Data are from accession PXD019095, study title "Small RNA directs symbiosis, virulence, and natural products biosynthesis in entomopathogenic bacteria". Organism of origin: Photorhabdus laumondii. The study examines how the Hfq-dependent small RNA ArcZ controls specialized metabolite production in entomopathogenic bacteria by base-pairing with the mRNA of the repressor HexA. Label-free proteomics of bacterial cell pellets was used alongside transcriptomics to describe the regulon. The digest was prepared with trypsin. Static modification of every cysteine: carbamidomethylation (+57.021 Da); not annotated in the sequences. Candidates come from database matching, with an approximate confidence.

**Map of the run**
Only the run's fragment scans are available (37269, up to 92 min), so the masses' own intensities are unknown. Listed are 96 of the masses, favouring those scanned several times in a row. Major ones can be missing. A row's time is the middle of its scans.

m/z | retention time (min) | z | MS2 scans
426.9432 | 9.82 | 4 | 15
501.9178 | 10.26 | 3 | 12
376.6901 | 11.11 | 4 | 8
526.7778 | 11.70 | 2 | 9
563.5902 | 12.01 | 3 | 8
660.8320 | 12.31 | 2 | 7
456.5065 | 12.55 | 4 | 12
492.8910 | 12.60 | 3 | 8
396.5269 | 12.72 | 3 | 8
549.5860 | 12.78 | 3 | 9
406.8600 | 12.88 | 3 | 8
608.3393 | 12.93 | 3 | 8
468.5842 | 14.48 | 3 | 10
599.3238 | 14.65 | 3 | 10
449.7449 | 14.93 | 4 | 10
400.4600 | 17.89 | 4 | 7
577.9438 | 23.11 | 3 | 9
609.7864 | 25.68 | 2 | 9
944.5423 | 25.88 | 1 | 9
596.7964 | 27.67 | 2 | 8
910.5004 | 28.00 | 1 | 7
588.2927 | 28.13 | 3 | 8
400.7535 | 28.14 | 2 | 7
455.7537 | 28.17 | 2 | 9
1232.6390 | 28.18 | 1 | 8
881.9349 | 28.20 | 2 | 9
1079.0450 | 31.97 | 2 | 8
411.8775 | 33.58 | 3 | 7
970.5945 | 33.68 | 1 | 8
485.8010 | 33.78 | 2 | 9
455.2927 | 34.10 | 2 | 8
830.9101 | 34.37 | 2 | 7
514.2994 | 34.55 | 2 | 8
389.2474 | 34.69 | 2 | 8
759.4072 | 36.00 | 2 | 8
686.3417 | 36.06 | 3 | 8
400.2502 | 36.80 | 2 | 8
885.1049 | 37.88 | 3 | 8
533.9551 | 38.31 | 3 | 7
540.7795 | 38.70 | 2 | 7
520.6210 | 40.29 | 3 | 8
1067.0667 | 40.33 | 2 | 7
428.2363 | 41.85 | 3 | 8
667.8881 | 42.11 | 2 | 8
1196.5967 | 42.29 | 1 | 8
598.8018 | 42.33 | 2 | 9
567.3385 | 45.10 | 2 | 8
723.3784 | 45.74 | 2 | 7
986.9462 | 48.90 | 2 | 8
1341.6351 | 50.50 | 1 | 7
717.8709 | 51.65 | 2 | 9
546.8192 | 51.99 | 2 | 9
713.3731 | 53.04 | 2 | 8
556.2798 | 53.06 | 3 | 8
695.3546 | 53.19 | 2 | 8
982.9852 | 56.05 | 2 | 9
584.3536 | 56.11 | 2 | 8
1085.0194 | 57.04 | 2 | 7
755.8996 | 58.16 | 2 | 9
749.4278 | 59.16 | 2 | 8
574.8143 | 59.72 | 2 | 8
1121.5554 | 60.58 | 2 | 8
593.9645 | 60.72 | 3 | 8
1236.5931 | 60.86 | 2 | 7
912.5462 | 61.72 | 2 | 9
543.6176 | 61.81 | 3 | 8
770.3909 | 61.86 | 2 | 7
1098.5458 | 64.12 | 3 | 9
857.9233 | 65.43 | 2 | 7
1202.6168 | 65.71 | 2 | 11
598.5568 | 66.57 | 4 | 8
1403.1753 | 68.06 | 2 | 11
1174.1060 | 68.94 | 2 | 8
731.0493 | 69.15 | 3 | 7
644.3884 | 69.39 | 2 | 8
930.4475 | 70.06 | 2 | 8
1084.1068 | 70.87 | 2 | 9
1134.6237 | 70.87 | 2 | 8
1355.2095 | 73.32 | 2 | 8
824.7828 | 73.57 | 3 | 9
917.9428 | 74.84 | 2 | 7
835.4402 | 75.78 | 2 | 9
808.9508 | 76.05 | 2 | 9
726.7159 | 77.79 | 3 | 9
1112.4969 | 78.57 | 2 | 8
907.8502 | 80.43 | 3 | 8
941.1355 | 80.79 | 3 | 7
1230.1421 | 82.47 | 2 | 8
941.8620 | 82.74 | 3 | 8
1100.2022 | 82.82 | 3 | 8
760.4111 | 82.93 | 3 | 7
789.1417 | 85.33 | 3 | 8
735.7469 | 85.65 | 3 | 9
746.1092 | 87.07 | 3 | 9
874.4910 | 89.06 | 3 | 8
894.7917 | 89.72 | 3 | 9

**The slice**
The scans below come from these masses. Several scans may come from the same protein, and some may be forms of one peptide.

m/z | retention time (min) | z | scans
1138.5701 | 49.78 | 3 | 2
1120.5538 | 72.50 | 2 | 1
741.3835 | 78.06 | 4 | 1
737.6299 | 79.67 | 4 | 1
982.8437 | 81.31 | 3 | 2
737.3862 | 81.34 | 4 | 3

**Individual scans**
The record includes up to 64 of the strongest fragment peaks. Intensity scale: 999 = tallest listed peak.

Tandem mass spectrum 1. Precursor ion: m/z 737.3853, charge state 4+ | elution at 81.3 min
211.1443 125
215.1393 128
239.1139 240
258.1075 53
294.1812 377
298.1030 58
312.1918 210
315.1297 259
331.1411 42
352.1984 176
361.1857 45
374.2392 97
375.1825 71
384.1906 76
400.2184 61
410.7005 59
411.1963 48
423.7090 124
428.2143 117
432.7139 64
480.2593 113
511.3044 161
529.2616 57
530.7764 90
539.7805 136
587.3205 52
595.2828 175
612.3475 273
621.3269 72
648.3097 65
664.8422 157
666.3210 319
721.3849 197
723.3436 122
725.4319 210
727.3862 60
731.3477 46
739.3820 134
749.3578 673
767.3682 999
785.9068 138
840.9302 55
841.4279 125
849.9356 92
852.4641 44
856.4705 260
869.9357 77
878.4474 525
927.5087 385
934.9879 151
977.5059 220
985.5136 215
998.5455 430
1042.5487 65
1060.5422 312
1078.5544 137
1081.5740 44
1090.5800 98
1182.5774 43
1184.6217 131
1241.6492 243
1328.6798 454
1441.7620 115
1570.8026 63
Marked peaks:
- 767.37: b_7
- 749.36: b_7-H2O
- 878.45: y_16++
- 1328.68: y_12
- 998.55: y_9
- 927.51: y_8
- 294.18: internal-TPL-H2O
- 666.32: b_6
- 1060.54: b_10-H2O
- 612.35: y_5
- 856.47: y_7
- 315.13: internal-QDA
- 1241.65: y_11
- 239.11: b_2
- 977.51: b_9
- 985.51: y_18++
- 312.19: internal-TPL
- 725.43: y_6
- 721.38: y_13++
- 352.20: b_3
- 595.28: b_5
- 511.30: y_4
- 664.84: y_12++
- 934.99: y_17++
- 785.91: y_14++
- 1078.55: b_10
- 539.78: b_10++
- 739.38: a_7
- 1184.62: y_10
- 215.14: internal-LT
- 841.43: y_15-NH3++
- 211.14: internal-PL
- 423.71: b_8-H2O++
- 428.21: internal-LQDA
- 1441.76: y_13
- 480.26: b_4
- 1090.58: y_20++
- 374.24: y_3
- 849.94: y_15++
- 530.78: b_10-H2O++
- 869.94: y_16-NH3++
- 384.19: b_7++
- 621.33: y_11++
- 375.18: b_7-H2O++
- 648.31: b_6-H2O
- 432.71: b_8++
- 1570.80: y_14
- 400.22: internal-TLGQ
- 727.39: y_20+++
- 840.93: y_15-H2O++
- 258.11: internal-QE
- 587.32: b_11-H2O++
- 1081.57: y_20-H2O++
- 331.14: internal-SGW
Hits: {"THLQDATPLTLGQEISGWAAMLTHNLK": "99%"}
Protein: Fumarate hydratase class II (fumC, Q7N4H8)

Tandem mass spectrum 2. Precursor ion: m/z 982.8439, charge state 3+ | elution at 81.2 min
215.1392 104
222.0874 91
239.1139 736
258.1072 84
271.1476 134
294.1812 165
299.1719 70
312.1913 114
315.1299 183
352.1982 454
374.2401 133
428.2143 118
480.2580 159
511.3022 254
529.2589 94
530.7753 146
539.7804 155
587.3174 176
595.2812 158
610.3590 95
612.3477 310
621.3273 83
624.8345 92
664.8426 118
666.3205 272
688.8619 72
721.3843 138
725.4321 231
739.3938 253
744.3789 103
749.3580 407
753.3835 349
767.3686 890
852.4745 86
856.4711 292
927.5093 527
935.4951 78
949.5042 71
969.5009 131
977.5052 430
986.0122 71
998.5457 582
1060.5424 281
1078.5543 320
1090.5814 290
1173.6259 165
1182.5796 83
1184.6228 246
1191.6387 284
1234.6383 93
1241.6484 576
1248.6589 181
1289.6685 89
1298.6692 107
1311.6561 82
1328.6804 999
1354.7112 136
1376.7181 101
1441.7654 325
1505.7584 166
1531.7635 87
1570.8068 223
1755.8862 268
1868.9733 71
The same neutral mass as scan 1, in a different charge state and at about the same time. The peaks in common include scan 1's y_11, y_11++, y_12, y_12++, y_13, y_13++, y_14 and y_20++.
Marked peaks:
- 1328.68: y_12
- 767.37: b_7
- 239.11: b_2
- 998.55: y_9
- 1241.65: y_11
- 927.51: y_8
- 352.20: b_3
- 977.51: b_9
- 749.36: b_7-H2O
- 753.38: b_14++
- 1441.77: y_13
- 1078.55: b_10
- 612.35: y_5
- 856.47: y_7
- 1090.58: y_20++
- 1191.64: b_11
- 1060.54: b_10-H2O
- 666.32: b_6
- 1755.89: y_16
- 511.30: y_4
- 1184.62: y_10
- 725.43: y_6
- 1570.81: y_14
- 315.13: internal-QDA
- 1248.66: b_12
- 587.32: b_11-H2O++
- 1505.76: b_14
- 1173.63: b_11-H2O
- 294.18: internal-TPL-H2O
- 480.26: b_4
- 595.28: b_5
- 539.78: b_10++
- 530.78: b_10-H2O++
- 721.38: y_13++
- 1354.71: y_25++
- 374.24: y_3
- 428.21: internal-LQDA
- 664.84: y_12++
- 312.19: internal-TPL
- 215.14: internal-LT
- 744.38: b_14-H2O++
- 1376.72: b_13
- 610.36: internal-PLTLGQ
- 624.83: b_12++
- 258.11: internal-QE
- 621.33: y_11++
- 1311.66: y_12-NH3
- 688.86: b_13++
- 1868.97: y_17
- 949.50: a_9
- 299.17: internal-LGQ
Hits: {"THLQDATPLTLGQEISGWAAMLTHNLK": "99%"}
Protein: Fumarate hydratase class II (fumC, Q7N4H8)

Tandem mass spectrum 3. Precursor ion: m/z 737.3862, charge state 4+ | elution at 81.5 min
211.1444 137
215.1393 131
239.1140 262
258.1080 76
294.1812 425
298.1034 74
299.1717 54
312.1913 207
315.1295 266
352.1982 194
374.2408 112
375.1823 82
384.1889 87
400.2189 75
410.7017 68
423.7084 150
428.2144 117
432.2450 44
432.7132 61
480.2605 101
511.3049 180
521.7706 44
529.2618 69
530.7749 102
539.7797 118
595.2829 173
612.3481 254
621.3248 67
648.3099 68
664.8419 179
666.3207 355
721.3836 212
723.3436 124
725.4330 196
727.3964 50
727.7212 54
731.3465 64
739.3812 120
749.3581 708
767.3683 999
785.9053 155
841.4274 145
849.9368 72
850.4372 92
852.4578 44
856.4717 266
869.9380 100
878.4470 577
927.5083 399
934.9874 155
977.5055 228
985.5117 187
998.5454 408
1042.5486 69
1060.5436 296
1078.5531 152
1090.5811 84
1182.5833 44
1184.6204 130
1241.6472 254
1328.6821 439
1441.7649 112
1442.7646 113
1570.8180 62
Same precursor as scan 1 and at about the same time. Shared peaks include that scan's y_14, y_14++, y_15++, y_16++, y_17++, y_18++, y_20++ and y_20+++.
Marked peaks:
- 767.37: b_7
- 749.36: b_7-H2O
- 878.45: y_16++
- 1328.68: y_12
- 294.18: internal-TPL-H2O
- 998.55: y_9
- 927.51: y_8
- 666.32: b_6
- 1060.54: b_10-H2O
- 315.13: internal-QDA
- 856.47: y_7
- 239.11: b_2
- 1241.65: y_11
- 612.35: y_5
- 977.51: b_9
- 721.38: y_13++
- 312.19: internal-TPL
- 725.43: y_6
- 352.20: b_3
- 985.51: y_18++
- 664.84: y_12++
- 595.28: b_5
- 785.91: y_14++
- 934.99: y_17++
- 1078.55: b_10
- 423.71: b_8-H2O++
- 841.43: y_15-NH3++
- 211.14: internal-PL
- 215.14: internal-LT
- 1184.62: y_10
- 739.38: a_7
- 539.78: b_10++
- 428.21: internal-LQDA
- 1442.76: y_13 M+1
- 374.24: y_3
- 1441.76: y_13
- 530.77: b_10-H2O++
- 480.26: b_4
- 869.94: y_16-NH3++
- 850.44: y_15++ M+1
- 384.19: b_7++
- 1090.58: y_20++
- 375.18: b_7-H2O++
- 258.11: internal-QE
- 400.22: internal-TLGQ
- 849.94: y_15++
- 648.31: b_6-H2O
- 621.32: y_11++
- 1570.82: y_14
- 432.71: b_8++
- 299.17: internal-LGQ
- 727.72: y_20+++ M+1
- 727.40: y_20+++
Hits: {"THLQDATPLTLGQEISGWAAMLTHNLK": "99%"}
Protein: Fumarate hydratase class II (fumC, Q7N4H8)

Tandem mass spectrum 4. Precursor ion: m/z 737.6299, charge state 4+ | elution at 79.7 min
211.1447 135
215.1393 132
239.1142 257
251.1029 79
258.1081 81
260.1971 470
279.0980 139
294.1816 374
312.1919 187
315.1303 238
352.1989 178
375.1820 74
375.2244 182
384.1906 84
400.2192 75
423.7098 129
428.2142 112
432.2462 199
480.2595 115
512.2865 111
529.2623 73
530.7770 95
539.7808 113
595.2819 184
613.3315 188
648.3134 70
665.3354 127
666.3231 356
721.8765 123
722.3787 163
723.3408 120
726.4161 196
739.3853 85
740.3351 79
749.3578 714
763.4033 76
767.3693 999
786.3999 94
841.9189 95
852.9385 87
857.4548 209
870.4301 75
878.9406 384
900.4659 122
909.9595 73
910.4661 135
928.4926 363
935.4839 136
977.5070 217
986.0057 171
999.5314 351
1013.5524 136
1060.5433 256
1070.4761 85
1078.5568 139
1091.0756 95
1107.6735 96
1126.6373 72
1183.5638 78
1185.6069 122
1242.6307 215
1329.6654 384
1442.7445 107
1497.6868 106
Relative to scan 3, the neutral mass is about 0.97 Da heavier. Recurring here: that scan's b_4, b_5, b_6, b_7, b_7++, b_9, b_10 and b_10++. Shifted by that mass: that scan's y_3 to 375.22, y_5 to 613.33, y_6 to 726.42, y_7 to 857.45, y_8 to 928.49.
Marked peaks:
- 767.37: b_7
- 749.36: b_7-H2O
- 260.20: y_2
- 878.94: y_16++
- 1329.67: y_12
- 294.18: internal-TPL-H2O
- 928.49: y_8
- 666.32: b_6
- 999.53: y_9
- 239.11: b_2
- 1060.54: b_10-H2O
- 315.13: internal-QDA
- 977.51: b_9
- 1242.63: y_11
- 857.45: y_7
- 726.42: y_6
- 613.33: y_5
- 312.19: internal-TPL
- 595.28: b_5
- 375.22: y_3
- 352.20: b_3
- 986.01: y_18++
- 722.38: y_13++ M+1
- 1078.56: b_10
- 935.48: y_17++
- 211.14: internal-PL
- 215.14: internal-LT
- 423.71: b_8-H2O++
- 665.34: y_12++
- 721.88: y_13++
- 1185.61: y_10
- 480.26: b_4
- 539.78: b_10++
- 428.21: internal-LQDA
- 512.29: y_4
- 1442.74: y_13
- 530.78: b_10-H2O++
- 1091.08: y_20++
- 841.92: y_15-NH3++
- 786.40: y_14++
- 739.39: a_7
- 384.19: b_7++
- 258.11: internal-QE
- 400.22: internal-TLGQ
- 870.43: y_16-NH3++
- 375.18: b_7-H2O++
- 648.31: b_6-H2O
Hits: {"THLQDATPLTLGQEISGWAAMLTHN[+0.9840]LK": "98%"}
Protein: Fumarate hydratase class II (fumC, Q7N4H8)

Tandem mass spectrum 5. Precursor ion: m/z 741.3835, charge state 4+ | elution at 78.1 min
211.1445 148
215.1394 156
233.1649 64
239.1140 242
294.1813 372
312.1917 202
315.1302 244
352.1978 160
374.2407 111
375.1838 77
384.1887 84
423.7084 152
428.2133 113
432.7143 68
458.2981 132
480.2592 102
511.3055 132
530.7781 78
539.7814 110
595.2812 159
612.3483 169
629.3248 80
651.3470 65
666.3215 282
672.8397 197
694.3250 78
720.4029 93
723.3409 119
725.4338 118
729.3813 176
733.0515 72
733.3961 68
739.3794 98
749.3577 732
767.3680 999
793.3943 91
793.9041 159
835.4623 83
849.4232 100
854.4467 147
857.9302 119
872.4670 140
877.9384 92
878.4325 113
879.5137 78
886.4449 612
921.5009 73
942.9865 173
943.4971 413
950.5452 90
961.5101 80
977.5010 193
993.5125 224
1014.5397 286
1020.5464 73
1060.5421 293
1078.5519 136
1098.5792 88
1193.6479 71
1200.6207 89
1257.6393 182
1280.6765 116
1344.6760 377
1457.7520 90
Relative to scan 3, this peptide measures about 15.99 Da heavier. The peaks in common include that scan's b_7++, b_8++, b_9, b_10, b_10++, y_3, y_5 and y_6. Moved by the same mass: that scan's y_7 to 872.47, y_8 to 943.50, y_9 to 1014.54, y_10 to 1200.62, y_11 to 1257.64.
Marked peaks:
- 767.37: b_7
- 749.36: b_7-H2O
- 886.44: y_16++
- 943.50: y_8
- 1344.68: y_12
- 294.18: internal-TPL-H2O
- 1060.54: b_10-H2O
- 1014.54: y_9
- 666.32: b_6
- 315.13: internal-QDA
- 239.11: b_2
- 993.51: y_18++
- 312.19: internal-TPL
- 672.84: y_12++
- 977.50: b_9
- 1257.64: y_11
- 729.38: y_13++
- 942.99: y_17++
- 612.35: y_5
- 352.20: b_3
- 793.90: y_14++
- 595.28: b_5
- 215.14: internal-LT
- 423.71: b_8-H2O++
- 211.14: internal-PL
- 854.45: y_16-CH4SO++
- 872.47: y_7
- 1078.55: b_10
- 857.93: y_15++
- 725.43: y_6
- 1280.68: y_12-CH4SO
- 878.43: y_16-NH3++ M+1
- 428.21: internal-LQDA
- 374.24: y_3
- 539.78: b_10++
- 480.26: b_4
- 849.42: y_15-NH3++
- 739.38: a_7
- 877.94: y_16-NH3++
- 950.55: y_9-CH4SO
- 1457.75: y_13
- 1200.62: y_10
- 1098.58: y_20++
- 384.19: b_7++
- 629.32: y_11++
- 961.51: y_18-CH4SO++
- 879.51: y_8-CH4SO
- 530.78: b_10-H2O++
- 375.18: b_7-H2O++
- 1193.65: y_11-CH4SO
- 432.71: b_8++
Hits: {"THLQDATPLTLGQEISGWAAM[+15.9949]LTHNLK": "99%"}
Protein: Fumarate hydratase class II (fumC, Q7N4H8)

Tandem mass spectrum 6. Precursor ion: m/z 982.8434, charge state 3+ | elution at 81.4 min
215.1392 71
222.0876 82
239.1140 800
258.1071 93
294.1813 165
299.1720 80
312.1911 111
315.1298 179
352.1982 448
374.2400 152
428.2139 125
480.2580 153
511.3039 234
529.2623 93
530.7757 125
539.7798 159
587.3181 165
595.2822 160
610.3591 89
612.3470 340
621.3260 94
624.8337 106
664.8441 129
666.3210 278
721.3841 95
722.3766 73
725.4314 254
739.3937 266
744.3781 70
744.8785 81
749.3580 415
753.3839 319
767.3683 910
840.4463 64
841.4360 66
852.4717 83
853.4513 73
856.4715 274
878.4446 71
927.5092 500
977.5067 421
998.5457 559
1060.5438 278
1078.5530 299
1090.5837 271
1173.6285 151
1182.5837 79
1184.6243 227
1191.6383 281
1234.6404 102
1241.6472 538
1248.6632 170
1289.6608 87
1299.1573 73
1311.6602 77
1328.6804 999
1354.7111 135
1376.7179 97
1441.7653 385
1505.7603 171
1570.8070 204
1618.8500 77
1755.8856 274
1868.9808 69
The same precursor as scan 2 and at about the same time. Recurring here: that scan's y_12++, y_13, y_13++, y_14, y_16, y_17, y_20++ and y_25++.
Marked peaks:
- 1328.68: y_12
- 767.37: b_7
- 239.11: b_2
- 998.55: y_9
- 1241.65: y_11
- 927.51: y_8
- 352.20: b_3
- 977.51: b_9
- 749.36: b_7-H2O
- 1441.77: y_13
- 612.35: y_5
- 753.38: b_14++
- 1078.55: b_10
- 1191.64: b_11
- 666.32: b_6
- 1060.54: b_10-H2O
- 1755.89: y_16
- 856.47: y_7
- 1090.58: y_20++
- 725.43: y_6
- 511.30: y_4
- 1184.62: y_10
- 1570.81: y_14
- 315.13: internal-QDA
- 1505.76: b_14
- 1248.66: b_12
- 587.32: b_11-H2O++
- 294.18: internal-TPL-H2O
- 595.28: b_5
- 539.78: b_10++
- 480.26: b_4
- 374.24: y_3
- 1173.63: b_11-H2O
- 1354.71: y_25++
- 664.84: y_12++
- 530.78: b_10-H2O++
- 428.21: internal-LQDA
- 312.19: internal-TPL
- 624.83: b_12++
- 1376.72: b_13
- 721.38: y_13++
- 621.33: y_11++
- 258.11: internal-QE
- 610.36: internal-PLTLGQ
- 1289.66: y_24-NH3++
- 744.88: b_14-H2O++ M+1
- 299.17: internal-LGQ
- 1618.85: b_15
- 1311.66: y_12-NH3
- 878.44: y_16++
- 215.14: internal-LT
- 744.38: b_14-H2O++
- 1868.98: y_17
Hits: {"THLQDATPLTLGQEISGWAAMLTHNLK": "99%"}
Protein: Fumarate hydratase class II (fumC, Q7N4H8)

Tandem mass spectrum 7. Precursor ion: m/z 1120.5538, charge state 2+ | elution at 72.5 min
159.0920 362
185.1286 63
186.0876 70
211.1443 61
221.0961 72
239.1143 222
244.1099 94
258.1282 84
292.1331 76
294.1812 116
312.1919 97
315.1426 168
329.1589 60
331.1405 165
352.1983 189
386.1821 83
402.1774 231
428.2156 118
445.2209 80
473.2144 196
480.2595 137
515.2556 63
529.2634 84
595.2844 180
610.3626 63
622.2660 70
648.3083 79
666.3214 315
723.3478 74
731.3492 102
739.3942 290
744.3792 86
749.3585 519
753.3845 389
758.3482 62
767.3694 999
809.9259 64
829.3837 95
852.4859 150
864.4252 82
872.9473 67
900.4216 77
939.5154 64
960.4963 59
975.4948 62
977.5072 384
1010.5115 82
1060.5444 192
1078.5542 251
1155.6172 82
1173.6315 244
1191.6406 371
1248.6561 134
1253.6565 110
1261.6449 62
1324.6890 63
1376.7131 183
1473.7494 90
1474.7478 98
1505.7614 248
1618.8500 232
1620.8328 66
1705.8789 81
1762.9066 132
Against scan 6, this peptide measures about 706.42 Da lighter. Recurring here: scan 6's b_9, b_10, b_11, b_12, b_13, b_14, b_14++ and b_15. Shifted by that mass: scan 6's y_8 to 221.10 (y_2 here), y_9 to 292.13 (y_3 here), y_12 to 622.27 (y_6 here).
Marked peaks:
- 767.37: b_7
- 749.36: b_7-H2O
- 753.38: b_14++
- 977.51: b_9
- 1191.64: b_11
- 159.09: W immonium
- 666.32: b_6
- 1078.55: b_10
- 1505.76: b_14
- 1173.63: b_11-H2O
- 1618.85: b_15
- 402.18: internal-SGWA
- 239.11: b_2
- 1060.54: b_10-H2O
- 352.20: b_3
- 1376.71: b_13
- 595.28: b_5
- 315.14: internal-GWA
- 331.14: internal-SGW
- 480.26: b_4
- 1248.66: b_12
- 1762.91: b_17
- 428.22: internal-LQDA
- 294.18: internal-TPL-H2O
- 1474.75: y_14 M+1
- 312.19: internal-TPL
- 244.11: internal-GW
- 1473.75: y_14
- 744.38: b_14-H2O++
- 258.13: internal-WA
- 386.18: internal-GWAA
- 1010.51: b_19++
- 864.43: b_8
- 1705.88: b_16
- 648.31: b_6-H2O
- 292.13: y_3
- 221.10: y_2
- 622.27: y_6
- 186.09: internal-GQ
- 872.95: b_17-H2O++
- 809.93: b_15++
- 610.36: internal-PLTLGQ
- 211.14: internal-PL
- 329.16: internal-WAA
Hits: {"THLQDATPLTLGQEISGWAAM": "99%"}
Protein: Fumarate hydratase class II (fumC, Q7N4H8)

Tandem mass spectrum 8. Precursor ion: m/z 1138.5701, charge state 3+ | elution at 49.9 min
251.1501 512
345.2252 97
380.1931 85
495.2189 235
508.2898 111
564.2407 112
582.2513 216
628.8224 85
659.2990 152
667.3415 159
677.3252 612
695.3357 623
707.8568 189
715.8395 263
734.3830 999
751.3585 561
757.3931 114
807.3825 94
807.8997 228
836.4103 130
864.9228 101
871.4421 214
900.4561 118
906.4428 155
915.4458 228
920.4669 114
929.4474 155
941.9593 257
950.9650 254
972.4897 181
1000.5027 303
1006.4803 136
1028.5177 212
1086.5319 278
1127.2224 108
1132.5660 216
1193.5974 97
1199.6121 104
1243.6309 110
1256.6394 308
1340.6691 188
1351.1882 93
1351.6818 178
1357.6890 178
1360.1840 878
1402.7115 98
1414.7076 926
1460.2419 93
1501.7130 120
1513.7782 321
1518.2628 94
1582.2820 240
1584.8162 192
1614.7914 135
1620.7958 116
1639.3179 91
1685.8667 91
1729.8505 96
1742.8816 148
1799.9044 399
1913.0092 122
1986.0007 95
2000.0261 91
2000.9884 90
Marked peaks:
- 734.38: y_6
- 1414.71: y_13
- 1360.18: y_26++
- 695.34: b_6
- 677.33: b_6-H2O
- 751.36: b_13++
- 251.15: b_2
- 1799.90: y_18
- 1513.78: y_14
- 1256.64: y_11
- 1000.50: b_19++
- 1086.53: y_9
- 715.84: b_12++
- 941.96: b_18-H2O++
- 950.97: b_18++
- 1582.28: y_30++
- 495.22: b_4
- 915.45: b_17++
- 807.90: b_14++
- 1132.57: precursor-H2O+++
- 582.25: b_5
- 871.44: y_7
- 1028.52: b_9
- 1584.82: y_15
- 707.86: y_13++
- 1340.67: b_26++
- 972.49: y_8
- 1357.69: y_12
- 1351.68: y_26-NH3++
- 667.34: a_6
- 929.45: b_8
- 906.44: b_17-H2O++
- 659.30: b_11++
- 1742.88: y_17
- 1614.79: b_14
- 836.41: b_15++
- 1501.71: b_13
- 900.46: y_18++
- 757.39: y_14++
- 564.24: b_5-H2O
- 508.29: y_4
- 1199.61: y_10
- 864.92: b_16++
- 1193.60: y_23++
- 345.23: y_3
- 1460.24: y_28++
- 1351.19: y_26-H2O++
- 1685.87: y_16
- 628.82: y_11++
- 380.19: b_3
Hits: {"HIEDSIPHVCELALGGTAVGTGLNTHPEYAVR": "99%"}
Protein: Fumarate hydratase class II (fumC, Q7N4H8)

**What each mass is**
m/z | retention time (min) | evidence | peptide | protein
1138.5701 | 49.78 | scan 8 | HIEDSIPHVCELALGGTAVGTGLNTHPEYAVR | fumC
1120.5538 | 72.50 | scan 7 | THLQDATPLTLGQEISGWAAM | fumC
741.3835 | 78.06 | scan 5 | THLQDATPLTLGQEISGWAAM[+15.9949]LTHNLK | fumC
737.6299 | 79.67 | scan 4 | THLQDATPLTLGQEISGWAAMLTHN[+0.9840]LK | fumC
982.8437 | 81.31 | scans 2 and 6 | THLQDATPLTLGQEISGWAAMLTHNLK | fumC
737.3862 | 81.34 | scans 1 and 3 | THLQDATPLTLGQEISGWAAMLTHNLK | fumC

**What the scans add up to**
- Scans 1, 2, 3, 4, 5, 6, 7 and 8: 3 peptides of Fumarate hydratase class II (fumC, Q7N4H8). These scans cover residues 187-245 of its 464 residues.